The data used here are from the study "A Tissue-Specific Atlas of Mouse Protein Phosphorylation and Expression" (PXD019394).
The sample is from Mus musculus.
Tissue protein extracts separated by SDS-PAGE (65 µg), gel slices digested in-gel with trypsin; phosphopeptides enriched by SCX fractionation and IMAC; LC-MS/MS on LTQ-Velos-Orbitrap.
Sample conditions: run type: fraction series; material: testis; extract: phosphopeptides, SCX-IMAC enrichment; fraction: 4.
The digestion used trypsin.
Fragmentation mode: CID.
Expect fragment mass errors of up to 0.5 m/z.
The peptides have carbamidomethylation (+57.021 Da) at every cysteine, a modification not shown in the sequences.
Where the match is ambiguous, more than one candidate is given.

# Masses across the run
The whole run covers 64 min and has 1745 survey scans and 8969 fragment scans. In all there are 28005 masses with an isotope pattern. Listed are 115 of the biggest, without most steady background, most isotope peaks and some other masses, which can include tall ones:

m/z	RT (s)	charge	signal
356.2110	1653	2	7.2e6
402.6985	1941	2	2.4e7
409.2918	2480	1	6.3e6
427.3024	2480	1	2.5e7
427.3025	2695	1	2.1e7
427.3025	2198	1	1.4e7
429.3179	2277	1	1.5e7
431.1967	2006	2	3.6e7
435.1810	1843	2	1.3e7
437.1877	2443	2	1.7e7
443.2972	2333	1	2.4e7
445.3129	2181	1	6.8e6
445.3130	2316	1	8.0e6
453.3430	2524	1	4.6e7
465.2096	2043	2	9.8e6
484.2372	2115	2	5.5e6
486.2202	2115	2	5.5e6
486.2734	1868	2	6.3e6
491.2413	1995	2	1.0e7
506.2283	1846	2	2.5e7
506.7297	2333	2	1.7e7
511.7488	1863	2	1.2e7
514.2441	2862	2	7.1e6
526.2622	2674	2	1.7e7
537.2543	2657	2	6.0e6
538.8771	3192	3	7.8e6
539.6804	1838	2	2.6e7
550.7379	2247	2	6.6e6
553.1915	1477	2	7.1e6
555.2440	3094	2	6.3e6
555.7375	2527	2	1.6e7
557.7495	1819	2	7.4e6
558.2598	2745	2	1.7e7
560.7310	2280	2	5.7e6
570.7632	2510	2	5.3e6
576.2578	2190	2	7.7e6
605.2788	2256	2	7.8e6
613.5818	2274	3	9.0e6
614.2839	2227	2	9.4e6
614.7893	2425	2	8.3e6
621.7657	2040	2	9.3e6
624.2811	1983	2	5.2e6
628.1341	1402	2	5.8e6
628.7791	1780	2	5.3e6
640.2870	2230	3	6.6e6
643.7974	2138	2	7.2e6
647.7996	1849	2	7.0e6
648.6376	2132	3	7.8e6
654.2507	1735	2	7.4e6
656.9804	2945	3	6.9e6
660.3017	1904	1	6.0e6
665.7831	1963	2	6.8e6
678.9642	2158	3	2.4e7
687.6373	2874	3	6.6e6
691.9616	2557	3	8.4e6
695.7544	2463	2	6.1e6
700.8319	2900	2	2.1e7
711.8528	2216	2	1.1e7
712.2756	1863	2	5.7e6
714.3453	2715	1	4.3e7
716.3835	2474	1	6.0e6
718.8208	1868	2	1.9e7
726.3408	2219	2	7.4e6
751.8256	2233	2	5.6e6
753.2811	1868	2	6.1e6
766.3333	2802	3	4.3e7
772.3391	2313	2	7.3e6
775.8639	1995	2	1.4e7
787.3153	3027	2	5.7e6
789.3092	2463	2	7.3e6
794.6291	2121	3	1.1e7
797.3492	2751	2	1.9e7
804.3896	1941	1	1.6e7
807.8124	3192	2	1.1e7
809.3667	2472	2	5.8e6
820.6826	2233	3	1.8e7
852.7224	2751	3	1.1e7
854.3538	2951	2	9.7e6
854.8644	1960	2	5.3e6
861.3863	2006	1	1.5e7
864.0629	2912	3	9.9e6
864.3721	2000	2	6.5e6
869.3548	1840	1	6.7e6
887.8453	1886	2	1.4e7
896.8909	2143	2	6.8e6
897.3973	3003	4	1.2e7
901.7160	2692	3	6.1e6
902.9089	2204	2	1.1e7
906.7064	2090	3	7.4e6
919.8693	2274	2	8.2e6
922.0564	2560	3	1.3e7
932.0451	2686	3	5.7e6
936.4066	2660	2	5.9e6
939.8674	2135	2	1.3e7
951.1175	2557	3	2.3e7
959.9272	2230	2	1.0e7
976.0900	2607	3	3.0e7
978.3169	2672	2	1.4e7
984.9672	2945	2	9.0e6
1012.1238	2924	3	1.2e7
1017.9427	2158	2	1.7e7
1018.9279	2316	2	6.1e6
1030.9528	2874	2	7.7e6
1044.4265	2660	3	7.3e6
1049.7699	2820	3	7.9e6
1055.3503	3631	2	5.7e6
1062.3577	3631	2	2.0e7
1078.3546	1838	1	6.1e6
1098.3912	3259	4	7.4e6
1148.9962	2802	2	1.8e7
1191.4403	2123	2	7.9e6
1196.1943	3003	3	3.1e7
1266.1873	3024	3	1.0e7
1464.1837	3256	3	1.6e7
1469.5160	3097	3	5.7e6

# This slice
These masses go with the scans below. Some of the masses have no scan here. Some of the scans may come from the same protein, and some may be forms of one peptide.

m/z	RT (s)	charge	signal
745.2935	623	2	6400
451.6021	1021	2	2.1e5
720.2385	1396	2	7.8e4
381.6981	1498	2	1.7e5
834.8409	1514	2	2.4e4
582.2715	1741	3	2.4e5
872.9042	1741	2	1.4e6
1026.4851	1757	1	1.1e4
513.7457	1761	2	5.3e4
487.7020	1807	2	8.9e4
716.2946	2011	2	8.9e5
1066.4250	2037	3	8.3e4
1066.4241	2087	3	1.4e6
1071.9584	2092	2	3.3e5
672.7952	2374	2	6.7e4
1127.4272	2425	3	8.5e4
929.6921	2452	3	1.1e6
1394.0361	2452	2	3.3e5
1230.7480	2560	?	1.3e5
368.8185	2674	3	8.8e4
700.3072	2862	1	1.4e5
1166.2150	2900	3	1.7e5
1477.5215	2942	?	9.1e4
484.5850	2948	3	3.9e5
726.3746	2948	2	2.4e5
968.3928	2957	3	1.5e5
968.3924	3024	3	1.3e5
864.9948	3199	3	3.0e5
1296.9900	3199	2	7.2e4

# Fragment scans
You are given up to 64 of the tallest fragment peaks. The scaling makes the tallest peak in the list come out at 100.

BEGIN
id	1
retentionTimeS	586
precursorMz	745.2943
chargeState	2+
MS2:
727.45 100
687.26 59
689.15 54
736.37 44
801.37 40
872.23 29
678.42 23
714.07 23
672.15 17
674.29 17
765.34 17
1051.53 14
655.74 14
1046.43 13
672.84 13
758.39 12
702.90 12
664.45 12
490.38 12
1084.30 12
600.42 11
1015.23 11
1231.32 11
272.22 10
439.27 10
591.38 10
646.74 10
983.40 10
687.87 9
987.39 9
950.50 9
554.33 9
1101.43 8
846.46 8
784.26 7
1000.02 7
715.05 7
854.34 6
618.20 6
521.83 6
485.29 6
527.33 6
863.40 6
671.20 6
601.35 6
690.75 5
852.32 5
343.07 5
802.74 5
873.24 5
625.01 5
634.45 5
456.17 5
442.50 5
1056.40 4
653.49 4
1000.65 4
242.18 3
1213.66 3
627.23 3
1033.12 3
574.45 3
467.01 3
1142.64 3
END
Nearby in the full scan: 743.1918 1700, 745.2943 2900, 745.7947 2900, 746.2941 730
Fragment assignments:
m/z 272.22: y2 +PR
m/z 439.27: y3 +S[Phospho]
m/z 627.23: y5 +ST
m/z 801.37: y7 +SS
m/z 872.23: y8 +A
m/z 1000.65: y9 +Q
m/z 1101.43: y10 +T
m/z 687.87: y13++ +SGE
m/z 490.38: b5
m/z 618.20: b6 +Q
m/z 689.15: b7 +A
m/z 863.40: b9 +SS
m/z 950.50: b10 +S
m/z 1051.53: b11 +T
m/z 442.50: y4-H3PO4
m/z 784.26: y7-NH3
m/z 854.34: y8-H2O
m/z 983.40: y9-NH3
m/z 1213.66: y11-NH3
m/z 242.18: b3-H2O
m/z 600.42: b6-H2O
m/z 671.20: b7-H2O
m/z 672.15: b7-NH3
m/z 758.39: b8-H2O
m/z 846.46: b9-NH3
m/z 736.37: precursor-H2O++
m/z 873.24: y8 isotope
Peptide: DSGETQASSSTS[Phospho]PR [confident]
Protein: Non-homologous end-joining factor 1 (Nhej1, Q3KNJ2)

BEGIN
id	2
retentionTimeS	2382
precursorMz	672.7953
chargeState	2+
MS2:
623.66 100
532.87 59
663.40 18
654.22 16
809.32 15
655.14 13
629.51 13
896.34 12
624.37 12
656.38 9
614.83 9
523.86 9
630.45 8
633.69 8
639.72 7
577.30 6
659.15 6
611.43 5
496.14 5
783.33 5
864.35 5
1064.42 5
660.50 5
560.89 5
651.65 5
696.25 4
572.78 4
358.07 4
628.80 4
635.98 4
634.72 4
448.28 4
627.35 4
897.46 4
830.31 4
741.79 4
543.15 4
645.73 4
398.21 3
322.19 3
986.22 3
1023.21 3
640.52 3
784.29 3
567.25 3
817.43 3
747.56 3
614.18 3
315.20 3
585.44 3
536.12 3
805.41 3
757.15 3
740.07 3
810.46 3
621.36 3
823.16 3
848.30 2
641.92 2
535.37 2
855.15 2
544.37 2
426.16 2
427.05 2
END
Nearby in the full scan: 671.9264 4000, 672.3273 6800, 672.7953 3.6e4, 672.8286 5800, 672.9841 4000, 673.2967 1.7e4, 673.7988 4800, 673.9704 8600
Fragment assignments:
m/z 322.19: y2 +FR
m/z 809.32: y7
m/z 896.34: y8 +S
m/z 1064.42: y10 +PA
m/z 532.87: y10++
m/z 536.12: b5
m/z 523.86: y10-H2O++
m/z 535.37: b6-H3PO4
m/z 623.66: precursor-H3PO4++
m/z 897.46: y8 isotope
Peptide: S[Phospho]LPASPSTSDFR [confident]
Protein: Afadin- and alpha-actinin-binding protein (Ssx2ip, Q8VC66)

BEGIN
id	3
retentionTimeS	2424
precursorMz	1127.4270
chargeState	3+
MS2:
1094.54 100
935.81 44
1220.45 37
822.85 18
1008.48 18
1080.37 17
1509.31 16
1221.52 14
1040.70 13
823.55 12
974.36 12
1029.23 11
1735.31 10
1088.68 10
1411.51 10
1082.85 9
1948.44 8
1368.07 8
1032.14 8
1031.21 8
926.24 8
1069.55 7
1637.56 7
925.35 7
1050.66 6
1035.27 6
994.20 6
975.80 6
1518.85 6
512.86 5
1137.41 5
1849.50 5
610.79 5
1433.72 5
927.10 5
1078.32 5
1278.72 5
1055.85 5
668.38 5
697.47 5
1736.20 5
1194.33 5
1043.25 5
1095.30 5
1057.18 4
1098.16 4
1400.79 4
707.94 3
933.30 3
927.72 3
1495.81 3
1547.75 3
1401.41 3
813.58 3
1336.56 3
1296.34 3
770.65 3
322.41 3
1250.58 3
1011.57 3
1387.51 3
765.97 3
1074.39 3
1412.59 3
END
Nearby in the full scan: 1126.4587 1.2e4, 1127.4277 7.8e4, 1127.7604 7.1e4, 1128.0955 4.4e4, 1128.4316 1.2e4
Fragment assignments:
m/z 1008.48: y9
m/z 1220.45: y11 +PD
m/z 610.79: y11++
m/z 668.38: y12++ +D
m/z 1547.75: y14 +DP
m/z 822.85: y15++ +P
m/z 935.81: y17++ +PE
m/z 1098.16: b9
m/z 1509.31: b12 +ES[Phospho]D
m/z 1735.31: b14 +PE
m/z 974.36: b16++ +PD
m/z 1336.56: b23++
m/z 1400.79: b24++ +E
m/z 1296.34: b11-H3PO4
m/z 1411.51: b12-H3PO4
m/z 1637.56: b14-H3PO4
m/z 1849.50: b16-H3PO4
m/z 925.35: b16-H3PO4++
m/z 1031.21: b18-H3PO4++
m/z 1137.41: b20-H3PO4++
m/z 1387.51: b25-H3PO4++
m/z 1518.85: b27-H3PO4++
m/z 1080.37: b18++ or b9-H2O
m/z 1094.54: precursor-H3PO4+++
m/z 1221.52: y11 isotope
m/z 1412.59: b12-H3PO4 isotope
m/z 1736.20: b14 isotope
Peptide: S[Phospho]GDPRSCEEES[Phospho]DPEPDPDPDTQAEAYVAR selected as M+1 [possible]; alternatively S[Phospho]GDPRS[Phospho]CEEESDPEPDPDPDTQAEAYVAR selected as M+1 [unlikely]; alternatively SGDPRS[Phospho]CEEES[Phospho]DPEPDPDPDTQAEAYVAR selected as M+1 [unlikely]
Protein: F-box/WD repeat-containing protein 9 (Fbxw9, F8VPX2)

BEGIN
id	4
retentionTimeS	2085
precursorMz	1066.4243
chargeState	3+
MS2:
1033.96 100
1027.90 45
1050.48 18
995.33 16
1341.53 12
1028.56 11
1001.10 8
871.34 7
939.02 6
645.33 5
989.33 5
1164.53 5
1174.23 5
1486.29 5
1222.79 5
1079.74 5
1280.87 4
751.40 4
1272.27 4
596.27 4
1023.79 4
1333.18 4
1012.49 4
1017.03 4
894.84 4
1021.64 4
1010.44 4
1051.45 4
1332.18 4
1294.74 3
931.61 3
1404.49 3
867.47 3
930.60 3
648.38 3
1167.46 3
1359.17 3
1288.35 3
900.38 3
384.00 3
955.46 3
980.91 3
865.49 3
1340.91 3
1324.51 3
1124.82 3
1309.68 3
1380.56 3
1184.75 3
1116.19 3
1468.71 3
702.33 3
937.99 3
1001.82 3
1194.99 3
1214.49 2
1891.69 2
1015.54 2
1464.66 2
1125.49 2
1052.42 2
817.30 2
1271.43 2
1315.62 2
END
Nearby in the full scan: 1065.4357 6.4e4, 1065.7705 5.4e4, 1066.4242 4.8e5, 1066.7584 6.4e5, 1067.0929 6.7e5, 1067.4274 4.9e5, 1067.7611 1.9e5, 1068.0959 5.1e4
Fragment assignments:
m/z 648.38: y5
m/z 1288.35: y10
m/z 751.40: y12++ +NV
m/z 930.60: y15++ +KET
m/z 995.33: y16++ +E
m/z 384.00: b4
m/z 955.46: b17++
m/z 1167.46: b20++ +S[Phospho]KE
m/z 1333.18: b23++ +DTD
m/z 702.33: y12-H3PO4++
m/z 1010.44: y17-H3PO4++
m/z 1050.48: y17-H2O++
m/z 1033.96: precursor-H3PO4+++
Peptide: [Gln->pyro-Glu]-QSNAS[Phospho]SDVEVEEKETNVS[Phospho]KEDTDQEEK [unlikely]; alternatively [Gln->pyro-Glu]-QSNASS[Phospho]DVEVEEKETNVS[Phospho]KEDTDQEEK [unlikely]; alternatively [Gln->pyro-Glu]-QS[Phospho]NASSDVEVEEKETNVS[Phospho]KEDTDQEEK [unlikely]; alternatively [Gln->pyro-Glu]-QSNAS[Phospho]SDVEVEEKETNVSKEDT[Phospho]DQEEK [unlikely]
Protein: PC4 and SFRS1-interacting protein (Psip1, Q99JF8)

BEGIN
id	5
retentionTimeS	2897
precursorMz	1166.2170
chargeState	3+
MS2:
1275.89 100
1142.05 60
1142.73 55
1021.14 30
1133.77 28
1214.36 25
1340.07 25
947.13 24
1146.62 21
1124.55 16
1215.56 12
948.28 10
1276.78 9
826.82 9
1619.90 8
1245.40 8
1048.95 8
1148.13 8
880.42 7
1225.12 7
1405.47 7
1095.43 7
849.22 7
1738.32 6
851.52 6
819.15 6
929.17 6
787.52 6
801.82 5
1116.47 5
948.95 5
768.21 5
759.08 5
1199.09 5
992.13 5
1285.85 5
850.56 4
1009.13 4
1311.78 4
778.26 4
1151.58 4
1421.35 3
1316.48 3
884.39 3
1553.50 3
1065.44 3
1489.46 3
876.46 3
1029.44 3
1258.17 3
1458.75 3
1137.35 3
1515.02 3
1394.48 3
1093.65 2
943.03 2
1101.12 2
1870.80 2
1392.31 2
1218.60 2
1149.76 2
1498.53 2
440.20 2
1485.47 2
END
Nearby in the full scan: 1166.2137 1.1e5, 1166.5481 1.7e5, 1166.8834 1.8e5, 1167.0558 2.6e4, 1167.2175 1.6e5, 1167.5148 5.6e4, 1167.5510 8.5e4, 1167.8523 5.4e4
Fragment assignments:
m/z 1029.44: y22++
m/z 1093.65: y24++ +GA
m/z 1142.05: y25++ +P
m/z 1275.89: y28++ +PGI
m/z 1340.07: y30++ +GA
m/z 819.15: b8
m/z 947.13: b10 +GA
m/z 1101.12: b12 +PG
m/z 1214.36: b13 +I
m/z 778.26: b9-H3PO4
m/z 1116.47: b13-H3PO4
m/z 1421.35: b16-H2O
m/z 1048.95: b25-H3PO4++
m/z 1021.14: y34+++ or y22-NH3++
m/z 1245.40: b28-NH3++ or b28-H2O++
m/z 1133.77: precursor-H3PO4+++
m/z 948.28: b10 isotope
m/z 1215.56: b13 isotope
Peptide: [Gln->pyro-Glu]-QSGT[Phospho]PPGMGAPGIPGASIVGGAGGREPSTTSGGGQLNR [likely]; alternatively [Gln->pyro-Glu]-QS[Phospho]GTPPGMGAPGIPGASIVGGAGGREPSTTSGGGQLNR [unlikely]
Protein: RAB11-binding protein RELCH (Relch, Q148V7)

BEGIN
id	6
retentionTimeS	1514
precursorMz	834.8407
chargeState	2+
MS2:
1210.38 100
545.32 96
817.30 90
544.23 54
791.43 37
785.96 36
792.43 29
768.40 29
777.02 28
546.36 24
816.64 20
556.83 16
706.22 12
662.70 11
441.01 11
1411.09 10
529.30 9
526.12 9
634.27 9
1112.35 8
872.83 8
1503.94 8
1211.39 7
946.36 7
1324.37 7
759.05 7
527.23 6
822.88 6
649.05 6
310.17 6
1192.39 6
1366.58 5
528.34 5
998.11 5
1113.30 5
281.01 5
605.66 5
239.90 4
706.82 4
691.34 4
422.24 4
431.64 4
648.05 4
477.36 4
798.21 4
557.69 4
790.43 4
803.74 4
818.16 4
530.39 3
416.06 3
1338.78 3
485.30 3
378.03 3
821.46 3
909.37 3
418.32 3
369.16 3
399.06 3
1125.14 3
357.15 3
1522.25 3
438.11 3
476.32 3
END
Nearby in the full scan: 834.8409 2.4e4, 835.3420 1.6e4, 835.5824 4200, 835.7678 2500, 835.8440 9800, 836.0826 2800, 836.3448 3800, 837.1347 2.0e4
Fragment assignments:
m/z 418.32: y4
m/z 634.27: y6 +DT
m/z 946.36: y9 +PSQ
m/z 1210.38: y11 +PS[Phospho]
m/z 605.66: y11++
m/z 1324.37: y12 +N
m/z 662.70: y12++
m/z 1366.58: b12
m/z 1112.35: y11-H3PO4
m/z 1192.39: y11-H2O
m/z 556.83: y11-H3PO4++
m/z 239.90: b2-H2O
m/z 441.01: b4-H2O
m/z 706.22: b6-NH3 or y13++
m/z 785.96: precursor-H3PO4++
m/z 1211.39: y11 isotope
Peptide: EQSNPS[Phospho]PSQDTDGVK [probable]
Protein: Signal-induced proliferation-associated 1-like protein 3 (Sipa1l3, G3X9J0)

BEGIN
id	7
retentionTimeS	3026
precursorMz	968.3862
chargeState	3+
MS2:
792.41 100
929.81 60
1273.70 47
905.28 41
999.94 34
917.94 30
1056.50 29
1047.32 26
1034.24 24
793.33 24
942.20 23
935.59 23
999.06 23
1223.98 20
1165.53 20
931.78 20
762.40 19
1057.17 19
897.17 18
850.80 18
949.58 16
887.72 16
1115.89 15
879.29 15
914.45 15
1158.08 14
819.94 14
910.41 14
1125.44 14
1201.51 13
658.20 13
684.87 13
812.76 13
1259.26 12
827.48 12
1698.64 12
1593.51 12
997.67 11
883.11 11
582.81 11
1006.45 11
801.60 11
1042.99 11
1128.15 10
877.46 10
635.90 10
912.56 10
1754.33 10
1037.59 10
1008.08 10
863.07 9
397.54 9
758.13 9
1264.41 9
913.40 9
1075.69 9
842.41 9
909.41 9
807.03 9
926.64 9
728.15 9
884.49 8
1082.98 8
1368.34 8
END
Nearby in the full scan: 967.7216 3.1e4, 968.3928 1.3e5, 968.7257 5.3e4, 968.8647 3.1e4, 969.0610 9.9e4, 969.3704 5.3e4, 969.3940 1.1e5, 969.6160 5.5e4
Fragment assignments:
m/z 792.41: y6
m/z 905.28: y7 +L
m/z 1034.24: y8 +E
m/z 762.40: y12++
m/z 877.46: y14++ +TE
m/z 942.20: y15++ +E
m/z 1125.44: y18++ +S[Phospho]SL
m/z 949.58: y23+++
m/z 1593.51: b14
m/z 999.94: b17++ +FEE
m/z 1056.50: b18++ +L
m/z 1047.32: b18-H2O++
m/z 793.33: y6 isotope
Peptide: GVS[Phospho]NDTS[Phospho]SLETERGFEELPLCSCR [unlikely]; alternatively GVS[Phospho]NDTSS[Phospho]LETERGFEELPLCSCR [unlikely]; alternatively GVSNDTS[Phospho]S[Phospho]LETERGFEELPLCSCR [unlikely]; alternatively GVSNDT[Phospho]S[Phospho]SLETERGFEELPLCSCR [unlikely]
Protein: Histone-lysine N-methyltransferase EHMT2 (Ehmt2, Q9Z148), if the peptide is right

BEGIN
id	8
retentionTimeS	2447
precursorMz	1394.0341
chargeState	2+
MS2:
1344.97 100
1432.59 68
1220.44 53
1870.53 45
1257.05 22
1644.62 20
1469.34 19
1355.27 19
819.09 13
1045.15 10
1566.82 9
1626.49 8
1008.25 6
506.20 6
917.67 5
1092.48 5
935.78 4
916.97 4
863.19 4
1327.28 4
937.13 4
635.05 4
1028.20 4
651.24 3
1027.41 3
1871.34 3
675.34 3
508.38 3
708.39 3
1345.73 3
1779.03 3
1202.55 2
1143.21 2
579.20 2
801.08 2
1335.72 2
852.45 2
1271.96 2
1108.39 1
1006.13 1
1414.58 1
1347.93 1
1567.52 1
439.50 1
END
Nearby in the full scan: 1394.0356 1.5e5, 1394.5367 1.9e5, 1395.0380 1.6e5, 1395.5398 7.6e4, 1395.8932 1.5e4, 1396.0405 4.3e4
Fragment assignments:
m/z 508.38: y4
m/z 579.20: y5 +A
m/z 708.39: y6 +E
m/z 1008.25: y9 +TQA
m/z 1220.44: y11 +PD
m/z 1432.59: y13 +PD
m/z 1644.62: y15 +PD
m/z 1870.53: y17 +PE
m/z 935.78: y17++
m/z 506.20: b4
m/z 635.05: b5 +E
m/z 916.97: b7 +S[Phospho]D
m/z 1143.21: b9 +PE
m/z 1355.27: b11 +PD
m/z 1202.55: y11-H2O
m/z 1414.58: y13-H2O
m/z 1626.49: y15-H2O
m/z 1092.48: y20-H3PO4++
m/z 819.09: b7-H3PO4
m/z 1045.15: b9-H3PO4
m/z 1257.05: b11-H3PO4
m/z 1469.34: b13-H3PO4
m/z 1327.28: a11
m/z 1344.97: precursor-H3PO4++
m/z 1871.34: y17 isotope
Peptide: SCEEES[Phospho]DPEPDPDPDTQAEAYVAR [probable]
Protein: F-box/WD repeat-containing protein 9 (Fbxw9, F8VPX2)

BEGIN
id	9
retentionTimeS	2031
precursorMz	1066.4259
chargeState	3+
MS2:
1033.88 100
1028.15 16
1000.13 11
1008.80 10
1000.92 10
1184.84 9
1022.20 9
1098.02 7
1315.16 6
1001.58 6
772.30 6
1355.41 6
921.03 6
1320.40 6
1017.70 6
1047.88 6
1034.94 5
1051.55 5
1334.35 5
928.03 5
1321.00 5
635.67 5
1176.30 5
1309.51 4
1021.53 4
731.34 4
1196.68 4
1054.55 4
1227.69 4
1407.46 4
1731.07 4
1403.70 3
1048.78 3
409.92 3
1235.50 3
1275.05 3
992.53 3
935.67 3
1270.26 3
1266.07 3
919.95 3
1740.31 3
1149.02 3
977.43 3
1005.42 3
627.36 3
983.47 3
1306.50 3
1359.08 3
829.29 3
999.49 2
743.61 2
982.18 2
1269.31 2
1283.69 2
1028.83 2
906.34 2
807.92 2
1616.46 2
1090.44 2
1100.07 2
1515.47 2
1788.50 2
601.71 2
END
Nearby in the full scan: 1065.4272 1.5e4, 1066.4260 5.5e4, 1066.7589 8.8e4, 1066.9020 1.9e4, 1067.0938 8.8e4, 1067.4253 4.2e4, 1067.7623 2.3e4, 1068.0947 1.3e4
Fragment assignments:
m/z 829.29: y6
m/z 1149.02: y18++
m/z 1407.46: y23++
m/z 772.30: b8
m/z 1000.13: b10 +EV
m/z 1184.84: b21++
m/z 731.34: y6-H3PO4
m/z 1315.16: y22-H3PO4++
m/z 983.47: b10-NH3
m/z 1033.88: precursor-H3PO4+++
Peptide: [Gln->pyro-Glu]-QSNASSDVEVEEKETNVS[Phospho]KEDT[Phospho]DQEEK [likely]; alternatively [Gln->pyro-Glu]-QSNASSDVEVEEKET[Phospho]NVSKEDT[Phospho]DQEEK [unlikely]
Protein: PC4 and SFRS1-interacting protein (Psip1, Q99JF8)

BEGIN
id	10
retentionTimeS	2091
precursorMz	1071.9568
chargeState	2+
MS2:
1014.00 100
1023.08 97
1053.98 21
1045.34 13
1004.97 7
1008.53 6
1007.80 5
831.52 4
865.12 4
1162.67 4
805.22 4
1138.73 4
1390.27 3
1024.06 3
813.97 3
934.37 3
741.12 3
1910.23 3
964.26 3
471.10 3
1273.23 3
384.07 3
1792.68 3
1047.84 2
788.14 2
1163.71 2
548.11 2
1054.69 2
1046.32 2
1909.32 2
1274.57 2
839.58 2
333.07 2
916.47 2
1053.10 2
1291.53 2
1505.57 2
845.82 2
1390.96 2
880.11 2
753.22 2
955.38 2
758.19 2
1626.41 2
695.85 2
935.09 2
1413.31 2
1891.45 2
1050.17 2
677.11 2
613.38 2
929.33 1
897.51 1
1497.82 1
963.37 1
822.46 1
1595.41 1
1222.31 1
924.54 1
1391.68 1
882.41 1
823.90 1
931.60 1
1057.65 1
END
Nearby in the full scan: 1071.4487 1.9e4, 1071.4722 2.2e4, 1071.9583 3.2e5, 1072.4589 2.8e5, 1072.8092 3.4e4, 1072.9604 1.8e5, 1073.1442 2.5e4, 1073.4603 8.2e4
Fragment assignments:
m/z 333.07: y3 +VSK
m/z 548.11: y5 +TN
m/z 805.22: y7 +KE
m/z 934.37: y8 +E
m/z 1162.67: y10 +VE
m/z 1291.53: y11 +E
m/z 1505.57: y13 +DV
m/z 384.07: b4
m/z 471.10: b5 +S
m/z 916.47: y8-H2O
m/z 1045.34: y9-H2O
m/z 1274.57: y11-NH3
m/z 831.52: y15-H3PO4++
m/z 964.26: b9-NH3
m/z 1792.68: b16-H2O
m/z 1023.08: precursor-H3PO4++
m/z 1046.32: y9-H2O isotope
m/z 1163.71: y10 isotope
Peptide: [Gln->pyro-Glu]-QSNASS[Phospho]DVEVEEKETNVSK [likely]; alternatively [Gln->pyro-Glu]-QSNAS[Phospho]SDVEVEEKETNVSK [unlikely]
Protein: PC4 and SFRS1-interacting protein (Psip1, Q99JF8)

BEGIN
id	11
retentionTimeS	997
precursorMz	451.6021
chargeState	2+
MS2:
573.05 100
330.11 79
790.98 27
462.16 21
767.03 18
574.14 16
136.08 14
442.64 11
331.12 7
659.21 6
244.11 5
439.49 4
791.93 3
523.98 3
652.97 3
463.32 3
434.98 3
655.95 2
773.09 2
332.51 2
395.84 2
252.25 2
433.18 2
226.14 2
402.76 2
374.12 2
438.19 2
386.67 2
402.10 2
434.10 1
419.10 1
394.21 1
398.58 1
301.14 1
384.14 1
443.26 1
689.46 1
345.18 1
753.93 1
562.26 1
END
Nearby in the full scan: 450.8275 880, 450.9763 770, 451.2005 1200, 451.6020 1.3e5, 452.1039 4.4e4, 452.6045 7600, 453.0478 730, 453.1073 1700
Fragment assignments: no ion series assigned
Peptide: none found

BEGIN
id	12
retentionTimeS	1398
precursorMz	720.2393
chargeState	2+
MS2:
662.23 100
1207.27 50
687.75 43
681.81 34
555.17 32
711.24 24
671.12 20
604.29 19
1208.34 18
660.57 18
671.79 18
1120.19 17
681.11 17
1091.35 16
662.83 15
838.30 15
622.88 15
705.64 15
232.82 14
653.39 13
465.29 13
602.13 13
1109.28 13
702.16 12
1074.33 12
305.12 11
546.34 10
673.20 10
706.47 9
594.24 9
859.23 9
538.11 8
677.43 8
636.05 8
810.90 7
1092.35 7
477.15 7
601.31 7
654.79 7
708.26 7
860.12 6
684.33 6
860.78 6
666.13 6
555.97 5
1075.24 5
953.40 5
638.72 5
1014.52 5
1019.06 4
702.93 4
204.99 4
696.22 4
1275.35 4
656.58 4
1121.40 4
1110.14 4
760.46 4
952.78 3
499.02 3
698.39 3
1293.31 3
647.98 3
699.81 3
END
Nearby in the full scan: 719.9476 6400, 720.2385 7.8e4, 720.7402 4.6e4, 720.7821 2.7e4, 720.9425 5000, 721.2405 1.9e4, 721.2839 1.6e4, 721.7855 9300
Fragment assignments:
m/z 305.12: y3 +SAK
m/z 465.29: y4 +C
m/z 594.24: y5 +E
m/z 838.30: y7 +DE
m/z 953.40: y8 +D
m/z 477.15: y8++
m/z 1120.19: y9 +S[Phospho]
m/z 1207.27: y10 +S
m/z 604.29: y10++
m/z 232.82: b2 +TM
m/z 602.13: b5 +SS[Phospho]D
m/z 1293.31: b11
m/z 1109.28: y10-H3PO4
m/z 555.17: y10-H3PO4++
m/z 1275.35: b11-H2O
m/z 204.99: a2
m/z 671.12: precursor-H3PO4++
m/z 711.24: precursor-H2O++
m/z 1110.14: y10-H3PO4 isotope
m/z 1208.34: y10 isotope
Peptide: TMSS[Phospho]DDEECSAK [likely]; alternatively TMS[Phospho]SDDEECSAK [unlikely]
Protein: Integrator complex subunit 10 (Ints10, Q8K2A7)

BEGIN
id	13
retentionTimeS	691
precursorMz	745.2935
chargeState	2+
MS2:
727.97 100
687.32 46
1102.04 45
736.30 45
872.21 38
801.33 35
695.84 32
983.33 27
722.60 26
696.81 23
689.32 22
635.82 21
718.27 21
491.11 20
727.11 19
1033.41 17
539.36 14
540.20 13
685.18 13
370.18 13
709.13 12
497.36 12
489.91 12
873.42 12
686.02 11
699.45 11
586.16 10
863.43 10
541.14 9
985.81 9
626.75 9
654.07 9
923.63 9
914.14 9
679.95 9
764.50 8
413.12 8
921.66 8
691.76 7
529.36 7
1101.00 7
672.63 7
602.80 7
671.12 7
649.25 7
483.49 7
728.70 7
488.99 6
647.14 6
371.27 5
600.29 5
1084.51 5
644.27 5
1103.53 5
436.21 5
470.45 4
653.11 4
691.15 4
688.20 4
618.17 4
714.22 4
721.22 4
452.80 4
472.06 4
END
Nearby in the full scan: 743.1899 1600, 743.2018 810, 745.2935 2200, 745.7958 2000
The same precursor as scan 1, but 2 min later. The peaks in common include scan 1's b6, b7, b9, y7 and y8.
Fragment assignments:
m/z 714.22: y6
m/z 801.33: y7 +S
m/z 872.21: y8 +A
m/z 644.27: y12++
m/z 618.17: b6
m/z 689.32: b7 +A
m/z 863.43: b9 +SS
m/z 529.36: y5-H3PO4
m/z 983.33: y9-NH3
m/z 1084.51: y10-NH3
m/z 472.06: b5-H2O
m/z 600.29: b6-H2O
m/z 671.12: b7-H2O
m/z 1033.41: b11-H2O
m/z 695.84: precursor-H3PO4++
m/z 736.30: precursor-H2O++
Peptide: DSGETQASSSTS[Phospho]PR [likely]; alternatively DSGETQASSST[Phospho]SPR [unlikely]; alternatively DSGETQASSS[Phospho]TSPR [unlikely]
Protein: Non-homologous end-joining factor 1 (Nhej1, Q3KNJ2)

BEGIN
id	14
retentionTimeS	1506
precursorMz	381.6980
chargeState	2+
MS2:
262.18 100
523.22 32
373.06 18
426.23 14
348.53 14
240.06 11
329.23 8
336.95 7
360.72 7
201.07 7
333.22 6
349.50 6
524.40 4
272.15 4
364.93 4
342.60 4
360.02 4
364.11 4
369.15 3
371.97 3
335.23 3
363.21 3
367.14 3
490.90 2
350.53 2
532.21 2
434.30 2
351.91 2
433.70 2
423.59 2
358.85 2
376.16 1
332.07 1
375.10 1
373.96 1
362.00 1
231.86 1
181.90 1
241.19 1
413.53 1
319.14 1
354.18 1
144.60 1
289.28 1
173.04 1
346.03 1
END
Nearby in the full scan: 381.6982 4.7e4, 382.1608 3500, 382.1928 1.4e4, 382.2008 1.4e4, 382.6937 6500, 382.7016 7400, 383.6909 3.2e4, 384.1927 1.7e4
Fragment assignments:
m/z 272.15: y2 +PR
m/z 329.23: y3 +G
m/z 426.23: y4 +P
m/z 523.22: y5 +P
m/z 262.18: y5++
m/z 240.06: b2 +[Gln->pyro-Glu]-QQ
m/z 524.40: y5 isotope
Peptide: [Gln->pyro-Glu]-QQPPGPR [possible]
Protein: Y-box-binding protein 2 (Ybx2, Q9Z2C8), if the peptide is right

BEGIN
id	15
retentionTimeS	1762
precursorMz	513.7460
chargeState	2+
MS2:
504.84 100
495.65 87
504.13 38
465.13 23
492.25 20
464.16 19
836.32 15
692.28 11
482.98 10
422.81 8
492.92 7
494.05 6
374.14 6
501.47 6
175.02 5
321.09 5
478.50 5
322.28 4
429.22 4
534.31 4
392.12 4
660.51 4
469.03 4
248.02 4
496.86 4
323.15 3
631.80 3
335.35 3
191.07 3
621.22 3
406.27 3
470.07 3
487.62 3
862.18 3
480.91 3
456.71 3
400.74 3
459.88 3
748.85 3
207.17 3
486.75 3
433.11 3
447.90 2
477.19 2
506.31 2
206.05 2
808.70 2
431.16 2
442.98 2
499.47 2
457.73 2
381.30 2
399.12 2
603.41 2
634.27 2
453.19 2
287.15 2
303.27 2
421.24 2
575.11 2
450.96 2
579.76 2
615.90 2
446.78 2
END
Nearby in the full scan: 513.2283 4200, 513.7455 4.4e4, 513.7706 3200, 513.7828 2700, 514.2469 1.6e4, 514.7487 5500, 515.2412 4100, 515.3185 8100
Fragment assignments:
m/z 248.02: y2 +TK
m/z 406.27: y4 +AS
m/z 534.31: y5 +Q
m/z 836.32: y8 +SSQ
m/z 191.07: b1 +[Carbamyl]-F
m/z 621.22: b5
m/z 692.28: b6 +A
m/z 465.13: a4
m/z 504.84: precursor-H2O++
Peptide: [Carbamyl]-FSSQQASTK [probable]
Protein: PC4 and SFRS1-interacting protein (Psip1, Q99JF8)

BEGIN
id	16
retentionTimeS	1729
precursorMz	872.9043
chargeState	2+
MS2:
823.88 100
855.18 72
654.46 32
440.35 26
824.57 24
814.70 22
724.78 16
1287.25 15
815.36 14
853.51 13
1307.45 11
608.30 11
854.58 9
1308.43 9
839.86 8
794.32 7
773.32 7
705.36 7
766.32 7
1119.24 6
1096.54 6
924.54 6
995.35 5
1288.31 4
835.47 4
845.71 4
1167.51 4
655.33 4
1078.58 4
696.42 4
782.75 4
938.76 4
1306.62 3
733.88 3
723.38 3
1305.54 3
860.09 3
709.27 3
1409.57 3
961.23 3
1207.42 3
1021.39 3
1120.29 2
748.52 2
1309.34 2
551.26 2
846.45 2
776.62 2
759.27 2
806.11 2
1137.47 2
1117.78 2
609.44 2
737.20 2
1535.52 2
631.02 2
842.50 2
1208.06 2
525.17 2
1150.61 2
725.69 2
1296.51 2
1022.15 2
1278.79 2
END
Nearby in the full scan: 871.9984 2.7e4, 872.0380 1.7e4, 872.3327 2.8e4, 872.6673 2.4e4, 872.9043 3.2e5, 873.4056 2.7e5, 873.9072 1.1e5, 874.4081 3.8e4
Fragment assignments:
m/z 440.35: y4
m/z 608.30: y6 +PA
m/z 709.27: y7 +T
m/z 766.32: y8 +G
m/z 853.51: y9 +S
m/z 924.54: y10 +A
m/z 995.35: y11 +A
m/z 1096.54: y12 +T
m/z 1167.51: y13 +A
m/z 1409.57: y15 +NQ
m/z 705.36: y15++
m/z 733.88: y16++ +G
m/z 1137.47: b12
m/z 1305.54: b14 +PA
m/z 748.52: y8-H2O
m/z 835.47: y9-H2O
m/z 1078.58: y12-H2O
m/z 724.78: y16-H2O++
m/z 551.26: b6-H3PO4
m/z 723.38: b8-H3PO4
m/z 794.32: b9-H3PO4
m/z 961.23: b10-H2O
m/z 1207.42: b14-H3PO4
m/z 823.88: precursor-H3PO4++
m/z 609.44: y6 isotope
m/z 854.58: y9 isotope
Peptide: T[Phospho]PGNQATAASGTPAPPAR [confident]
Protein: Y-box-binding protein 2 (Ybx2, Q9Z2C8)

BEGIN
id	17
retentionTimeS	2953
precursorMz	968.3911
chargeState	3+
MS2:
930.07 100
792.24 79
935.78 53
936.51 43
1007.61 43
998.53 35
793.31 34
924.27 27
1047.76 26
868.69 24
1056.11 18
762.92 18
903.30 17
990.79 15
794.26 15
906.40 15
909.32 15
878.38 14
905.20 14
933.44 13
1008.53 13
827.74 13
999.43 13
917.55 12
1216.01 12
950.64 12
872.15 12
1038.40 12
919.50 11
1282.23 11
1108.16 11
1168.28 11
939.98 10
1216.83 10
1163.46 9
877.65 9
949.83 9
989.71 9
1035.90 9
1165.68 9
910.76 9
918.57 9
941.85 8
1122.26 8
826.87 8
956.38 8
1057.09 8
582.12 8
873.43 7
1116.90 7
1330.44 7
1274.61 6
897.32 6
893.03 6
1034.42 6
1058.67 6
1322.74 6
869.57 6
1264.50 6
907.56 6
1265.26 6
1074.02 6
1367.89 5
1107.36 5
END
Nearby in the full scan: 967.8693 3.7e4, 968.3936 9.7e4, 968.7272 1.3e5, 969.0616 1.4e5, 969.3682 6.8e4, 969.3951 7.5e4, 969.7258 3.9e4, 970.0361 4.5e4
Fragment assignments:
m/z 582.12: y4
m/z 792.24: y6 +PL
m/z 1034.42: y8 +EL
m/z 1163.46: y9 +E
m/z 826.87: y13++
m/z 917.55: y14++ +T[Phospho]
m/z 1038.40: y16++ +LE
m/z 1122.26: y17++ +S[Phospho]
m/z 1165.68: y18++ +S
m/z 1216.01: y19++ +T
m/z 1330.44: y21++ +ND
m/z 868.69: y14-H3PO4++
m/z 989.71: y16-H3PO4++
m/z 1264.50: y20-H2O++
m/z 924.27: b9-NH3
m/z 1007.61: b18-H3PO4++
m/z 1056.11: b19-H3PO4++
m/z 935.78: precursor-H3PO4+++
m/z 793.31: y6 isotope
Peptide: GVSNDTSS[Phospho]LET[Phospho]ERGFEELPLCSCR [unlikely]; alternatively GVSNDTS[Phospho]S[Phospho]LETERGFEELPLCSCR [unlikely]; alternatively GVSNDTS[Phospho]SLET[Phospho]ERGFEELPLCSCR [unlikely]; alternatively GVSNDT[Phospho]SS[Phospho]LETERGFEELPLCSCR [unlikely]
Protein: Histone-lysine N-methyltransferase EHMT2 (Ehmt2, Q9Z148), if the peptide is right

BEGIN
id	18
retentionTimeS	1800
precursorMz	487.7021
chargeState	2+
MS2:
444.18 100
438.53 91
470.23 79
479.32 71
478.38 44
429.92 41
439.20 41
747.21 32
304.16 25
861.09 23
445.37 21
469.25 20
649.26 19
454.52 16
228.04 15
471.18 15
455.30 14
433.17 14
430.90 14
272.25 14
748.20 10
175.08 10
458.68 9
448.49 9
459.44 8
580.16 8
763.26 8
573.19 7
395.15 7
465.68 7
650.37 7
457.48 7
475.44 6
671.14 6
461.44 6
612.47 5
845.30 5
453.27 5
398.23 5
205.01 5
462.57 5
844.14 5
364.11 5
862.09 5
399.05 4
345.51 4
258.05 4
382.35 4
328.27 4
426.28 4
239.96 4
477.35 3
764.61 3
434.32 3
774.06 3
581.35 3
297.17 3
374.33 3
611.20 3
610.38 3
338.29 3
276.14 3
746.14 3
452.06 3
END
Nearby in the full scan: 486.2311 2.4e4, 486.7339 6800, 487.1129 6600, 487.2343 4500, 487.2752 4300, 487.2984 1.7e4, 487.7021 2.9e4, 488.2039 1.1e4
Fragment assignments:
m/z 175.08: y1 +R
m/z 304.16: y2 +E
m/z 433.17: y3 +E
m/z 580.16: y4 +F
m/z 747.21: y5 +S[Phospho]
m/z 228.04: b2 +IN
m/z 395.15: b3 +S[Phospho]
m/z 671.14: b5 +FE
m/z 649.26: y5-H3PO4
m/z 763.26: y6-H3PO4
m/z 297.17: b3-H3PO4
m/z 444.18: b4-H3PO4
m/z 573.19: b5-H3PO4
m/z 438.53: precursor-H3PO4++
m/z 478.38: precursor-H2O++
m/z 434.32: y3 isotope
m/z 445.37: b4-H3PO4 isotope
m/z 581.35: y4 isotope
m/z 650.37: y5-H3PO4 isotope
m/z 748.20: y5 isotope
Peptide: INS[Phospho]FEER [probable]
Protein: 6-phosphofructo-2-kinase/fructose-2, 6-biphosphatase 3 splice variant 2 (Pfkfb3, A7UAK5)

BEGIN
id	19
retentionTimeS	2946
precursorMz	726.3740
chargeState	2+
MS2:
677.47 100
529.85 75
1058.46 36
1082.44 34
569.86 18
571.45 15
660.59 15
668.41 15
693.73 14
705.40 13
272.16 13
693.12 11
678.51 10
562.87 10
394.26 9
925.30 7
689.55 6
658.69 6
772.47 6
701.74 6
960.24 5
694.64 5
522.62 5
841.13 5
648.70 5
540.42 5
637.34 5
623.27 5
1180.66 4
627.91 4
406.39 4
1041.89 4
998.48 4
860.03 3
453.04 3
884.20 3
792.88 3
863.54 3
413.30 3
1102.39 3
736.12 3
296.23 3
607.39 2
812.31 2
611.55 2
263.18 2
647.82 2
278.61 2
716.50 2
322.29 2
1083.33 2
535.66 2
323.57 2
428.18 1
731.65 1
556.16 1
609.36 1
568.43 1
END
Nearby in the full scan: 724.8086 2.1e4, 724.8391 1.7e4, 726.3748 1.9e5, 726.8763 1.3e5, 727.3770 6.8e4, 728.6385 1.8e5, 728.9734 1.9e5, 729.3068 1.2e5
Fragment assignments:
m/z 272.16: y2 +PR
m/z 453.04: y3 +T[Phospho]
m/z 623.27: y5 +GL
m/z 1058.46: y9
m/z 529.85: y9++
m/z 394.26: b3 +VLT[Phospho]
m/z 1180.66: b10
m/z 863.54: y8-H3PO4
m/z 571.45: y10-H3PO4++
m/z 627.91: y11-H3PO4++
m/z 296.23: b3-H3PO4
m/z 731.65: b7-H3PO4
m/z 812.31: b7-NH3
m/z 1082.44: b10-H3PO4
m/z 677.47: precursor-H3PO4++
m/z 1083.33: b10-H3PO4 isotope
Peptide: VLT[Phospho]PPKLGLT[Phospho]PR [confident]
Protein: F-box/WD repeat-containing protein 9 (Fbxw9, F8VPX2)

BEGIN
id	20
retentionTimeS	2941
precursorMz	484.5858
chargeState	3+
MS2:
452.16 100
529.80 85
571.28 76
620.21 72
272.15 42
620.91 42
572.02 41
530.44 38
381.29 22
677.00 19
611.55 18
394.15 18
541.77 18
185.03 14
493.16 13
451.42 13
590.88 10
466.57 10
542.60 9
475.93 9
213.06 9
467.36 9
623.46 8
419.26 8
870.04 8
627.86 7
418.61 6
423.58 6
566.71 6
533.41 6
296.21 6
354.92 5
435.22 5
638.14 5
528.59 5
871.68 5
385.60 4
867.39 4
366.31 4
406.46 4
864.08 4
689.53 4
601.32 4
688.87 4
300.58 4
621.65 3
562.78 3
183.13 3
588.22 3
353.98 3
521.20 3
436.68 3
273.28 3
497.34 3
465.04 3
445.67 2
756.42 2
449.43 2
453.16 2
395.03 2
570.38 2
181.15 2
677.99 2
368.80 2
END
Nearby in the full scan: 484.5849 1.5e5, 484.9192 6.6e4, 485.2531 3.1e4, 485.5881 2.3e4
The same neutral mass as scan 19, at another charge and at about the same time. The peaks in common include scan 19's b3, y2, y5 and y9++.
Fragment assignments:
m/z 272.15: y2 +PR
m/z 623.46: y5 +GLT[Phospho]
m/z 368.80: y6++ +L
m/z 529.80: y9++ +PPK
m/z 620.21: y10++ +T[Phospho]
m/z 677.00: y11++ +L
m/z 213.06: b2 +VL
m/z 394.15: b3 +T[Phospho]
m/z 588.22: b5 +PP
m/z 590.88: b10++
m/z 571.28: y10-H3PO4++
m/z 611.55: y10-H2O++
m/z 627.86: y11-H3PO4++
m/z 296.21: b3-H3PO4
m/z 451.42: b9-H3PO4++
m/z 541.77: b10-H3PO4++
m/z 185.03: a2
m/z 452.16: precursor-H3PO4+++
Peptide: VLT[Phospho]PPKLGLT[Phospho]PR [confident]
Protein: F-box/WD repeat-containing protein 9 (Fbxw9, F8VPX2)

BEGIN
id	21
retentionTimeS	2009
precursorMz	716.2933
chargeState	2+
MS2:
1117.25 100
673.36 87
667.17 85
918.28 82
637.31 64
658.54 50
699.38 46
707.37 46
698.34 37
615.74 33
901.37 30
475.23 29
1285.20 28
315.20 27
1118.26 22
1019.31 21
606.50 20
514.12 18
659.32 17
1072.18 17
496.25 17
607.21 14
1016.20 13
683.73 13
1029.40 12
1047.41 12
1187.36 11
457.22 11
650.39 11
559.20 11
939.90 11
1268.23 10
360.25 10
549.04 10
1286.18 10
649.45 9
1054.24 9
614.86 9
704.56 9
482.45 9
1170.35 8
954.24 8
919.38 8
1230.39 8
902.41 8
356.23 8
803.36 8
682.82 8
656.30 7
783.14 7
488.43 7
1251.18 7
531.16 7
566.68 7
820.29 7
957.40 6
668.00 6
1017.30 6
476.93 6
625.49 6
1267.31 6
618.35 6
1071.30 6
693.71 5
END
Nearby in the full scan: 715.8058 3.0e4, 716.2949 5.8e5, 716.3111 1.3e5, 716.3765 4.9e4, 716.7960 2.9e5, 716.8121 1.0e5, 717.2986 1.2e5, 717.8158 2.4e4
Fragment assignments:
m/z 360.25: y3 +NVK
m/z 475.23: y4 +D
m/z 606.50: y5 +M
m/z 901.37: y7 +S[Phospho]Q
m/z 1016.20: y8 +D
m/z 1117.25: y9 +T
m/z 559.20: y9++
m/z 1230.39: y10 +I
m/z 615.74: y10++
m/z 315.20: b3 +NSI
m/z 531.16: b5 +TD
m/z 698.34: b6 +S[Phospho]
m/z 957.40: b8 +QM
m/z 1072.18: b9 +D
m/z 457.22: y4-H2O
m/z 803.36: y7-H3PO4
m/z 918.28: y8-H3PO4
m/z 1019.31: y9-H3PO4
m/z 566.68: y10-H3PO4++
m/z 514.12: b5-NH3
m/z 1054.24: b9-H2O
m/z 1187.36: b11-H3PO4
m/z 1267.31: b11-H2O
m/z 667.17: precursor-H3PO4++
m/z 707.37: precursor-H2O++
m/z 902.41: y7 isotope
m/z 919.38: y8-H3PO4 isotope
m/z 1017.30: y8 isotope
m/z 1118.26: y9 isotope
Peptide: NSITDS[Phospho]QMDNVK [confident]
Protein: BRCA1-A complex subunit Abraxas 1 (Abraxas1, Q8BPZ8)

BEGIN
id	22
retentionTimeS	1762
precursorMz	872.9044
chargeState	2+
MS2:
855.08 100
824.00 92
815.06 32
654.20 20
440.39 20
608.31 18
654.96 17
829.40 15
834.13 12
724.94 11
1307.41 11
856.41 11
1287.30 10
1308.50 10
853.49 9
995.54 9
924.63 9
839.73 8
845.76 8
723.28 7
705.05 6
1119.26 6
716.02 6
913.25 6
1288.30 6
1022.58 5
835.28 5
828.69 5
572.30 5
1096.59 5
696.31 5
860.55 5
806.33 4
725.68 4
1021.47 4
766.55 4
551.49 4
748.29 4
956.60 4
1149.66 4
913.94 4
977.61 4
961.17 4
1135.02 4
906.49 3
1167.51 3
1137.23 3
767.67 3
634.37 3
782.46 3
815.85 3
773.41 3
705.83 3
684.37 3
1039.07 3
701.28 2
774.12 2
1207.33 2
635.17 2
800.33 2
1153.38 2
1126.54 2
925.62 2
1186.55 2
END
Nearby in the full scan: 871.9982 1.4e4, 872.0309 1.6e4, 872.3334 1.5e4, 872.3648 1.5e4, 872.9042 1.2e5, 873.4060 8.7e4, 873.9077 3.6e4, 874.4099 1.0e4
Same precursor as scan 16. Shared peaks include that scan's y4, y6, y8, y9, y10, y11, y12 and y13.
Fragment assignments:
m/z 440.39: y4
m/z 608.31: y6 +PA
m/z 766.55: y8 +GT
m/z 853.49: y9 +S
m/z 924.63: y10 +A
m/z 995.54: y11 +A
m/z 1096.59: y12 +T
m/z 1167.51: y13 +A
m/z 906.49: y10-H2O
m/z 977.61: y11-H2O
m/z 1149.66: y13-H2O
m/z 724.94: y16-H2O++
m/z 723.28: b8-H3PO4
m/z 824.00: precursor-H3PO4++
m/z 925.62: y10 isotope
Peptide: T[Phospho]PGNQATAASGTPAPPAR [probable]; alternatively TPGNQAT[Phospho]AASGTPAPPAR [unlikely]
Protein: Y-box-binding protein 2 (Ybx2, Q9Z2C8)

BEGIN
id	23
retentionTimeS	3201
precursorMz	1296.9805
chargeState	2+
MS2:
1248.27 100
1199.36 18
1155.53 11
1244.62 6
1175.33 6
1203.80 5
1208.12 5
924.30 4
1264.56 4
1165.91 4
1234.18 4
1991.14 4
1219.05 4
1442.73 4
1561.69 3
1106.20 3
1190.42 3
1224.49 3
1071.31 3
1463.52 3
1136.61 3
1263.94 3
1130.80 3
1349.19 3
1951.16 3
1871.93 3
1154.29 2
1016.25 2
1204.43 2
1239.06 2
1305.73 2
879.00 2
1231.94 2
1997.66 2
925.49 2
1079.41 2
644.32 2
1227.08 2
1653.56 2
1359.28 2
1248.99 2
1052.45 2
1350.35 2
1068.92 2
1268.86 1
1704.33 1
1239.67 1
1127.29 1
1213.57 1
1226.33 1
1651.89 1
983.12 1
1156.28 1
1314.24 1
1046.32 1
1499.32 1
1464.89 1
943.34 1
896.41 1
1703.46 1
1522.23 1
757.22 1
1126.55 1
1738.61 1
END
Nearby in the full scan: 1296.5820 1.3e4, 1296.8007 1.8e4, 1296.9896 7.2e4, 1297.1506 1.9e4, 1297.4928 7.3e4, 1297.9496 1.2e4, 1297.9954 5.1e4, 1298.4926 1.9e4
Fragment assignments:
m/z 924.30: y7
m/z 1071.31: y8 +F
m/z 1234.18: y9 +Y
m/z 1561.69: y12 +VLD
m/z 1203.80: y19++
m/z 1244.62: b11
m/z 1136.61: y9-H3PO4
m/z 1463.52: y12-H3PO4
m/z 1738.61: b15-H3PO4
m/z 1248.27: precursor-H3PO4++
m/z 925.49: y7 isotope
Peptide: ADGDWDDQEVLDYFS[Phospho]DKES[Phospho]AK [probable]
Protein: Bcl-2-associated transcription factor 1 (Bclaf1, Q8K019)

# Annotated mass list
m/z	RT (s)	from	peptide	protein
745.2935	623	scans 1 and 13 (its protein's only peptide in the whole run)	DSGETQASSSTS[Phospho]PR	Nhej1 (rests on one peptide)
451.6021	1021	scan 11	unknown	-
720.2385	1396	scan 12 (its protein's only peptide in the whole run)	TMSS[Phospho]DDEECSAK (site uncertain)	Ints10 (rests on one peptide)
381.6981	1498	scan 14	[Gln->pyro-Glu]-QQPPGPR (uncertain)	Ybx2, if the peptide is right
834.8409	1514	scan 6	EQSNPS[Phospho]PSQDTDGVK	Sipa1l3
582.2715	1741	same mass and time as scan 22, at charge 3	T[Phospho]PGNQATAASGTPAPPAR (site uncertain)	Ybx2
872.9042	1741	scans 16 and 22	T[Phospho]PGNQATAASGTPAPPAR	Ybx2
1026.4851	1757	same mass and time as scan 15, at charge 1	[Carbamyl]-FSSQQASTK	Psip1
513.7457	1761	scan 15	[Carbamyl]-FSSQQASTK	Psip1
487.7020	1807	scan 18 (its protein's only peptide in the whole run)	INS[Phospho]FEER	Pfkfb3 (rests on one peptide)
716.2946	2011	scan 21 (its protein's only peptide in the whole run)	NSITDS[Phospho]QMDNVK	Abraxas1 (rests on one peptide)
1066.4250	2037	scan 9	[Gln->pyro-Glu]-QSNASSDVEVEEKETNVS[Phospho]KEDT[Phospho]DQEEK (site uncertain)	Psip1
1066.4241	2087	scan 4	[Gln->pyro-Glu]-QSNAS[Phospho]SDVEVEEKETNVS[Phospho]KEDTDQEEK (site uncertain)	Psip1
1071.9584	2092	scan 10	[Gln->pyro-Glu]-QSNASS[Phospho]DVEVEEKETNVSK (site uncertain)	Psip1
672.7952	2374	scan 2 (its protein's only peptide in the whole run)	S[Phospho]LPASPSTSDFR	Ssx2ip (rests on one peptide)
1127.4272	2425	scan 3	S[Phospho]GDPRSCEEES[Phospho]DPEPDPDPDTQAEAYVAR selected as M+1 (site uncertain)	Fbxw9
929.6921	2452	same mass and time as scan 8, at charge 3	SCEEES[Phospho]DPEPDPDPDTQAEAYVAR	Fbxw9
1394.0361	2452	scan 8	SCEEES[Phospho]DPEPDPDPDTQAEAYVAR	Fbxw9
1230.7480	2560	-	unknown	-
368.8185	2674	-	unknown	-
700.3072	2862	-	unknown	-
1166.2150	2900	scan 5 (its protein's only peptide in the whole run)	[Gln->pyro-Glu]-QSGT[Phospho]PPGMGAPGIPGASIVGGAGGREPSTTSGGGQLNR (site uncertain)	Relch (rests on one peptide)
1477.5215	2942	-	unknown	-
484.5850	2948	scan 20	VLT[Phospho]PPKLGLT[Phospho]PR	Fbxw9
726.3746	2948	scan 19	VLT[Phospho]PPKLGLT[Phospho]PR	Fbxw9
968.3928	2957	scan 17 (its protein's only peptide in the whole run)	GVSNDTSS[Phospho]LET[Phospho]ERGFEELPLCSCR (only a guess)	Ehmt2, if the peptide is right (rests on one peptide)
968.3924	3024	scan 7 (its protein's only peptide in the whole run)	GVS[Phospho]NDTS[Phospho]SLETERGFEELPLCSCR (only a guess)	Ehmt2, if the peptide is right (rests on one peptide)
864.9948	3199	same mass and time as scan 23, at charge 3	ADGDWDDQEVLDYFS[Phospho]DKES[Phospho]AK	Bclaf1
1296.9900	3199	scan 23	ADGDWDDQEVLDYFS[Phospho]DKES[Phospho]AK	Bclaf1

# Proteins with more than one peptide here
- Scans 3, 8, 19 and 20: 3 peptides of F-box/WD repeat-containing protein 9 (Fbxw9, F8VPX2). These scans cover residues 8-48 of its 458 residues.
- Scans 4, 9, 10 and 15: 3 peptides of PC4 and SFRS1-interacting protein (Psip1, Q99JF8). These scans cover residues 92-127 of its 528 residues.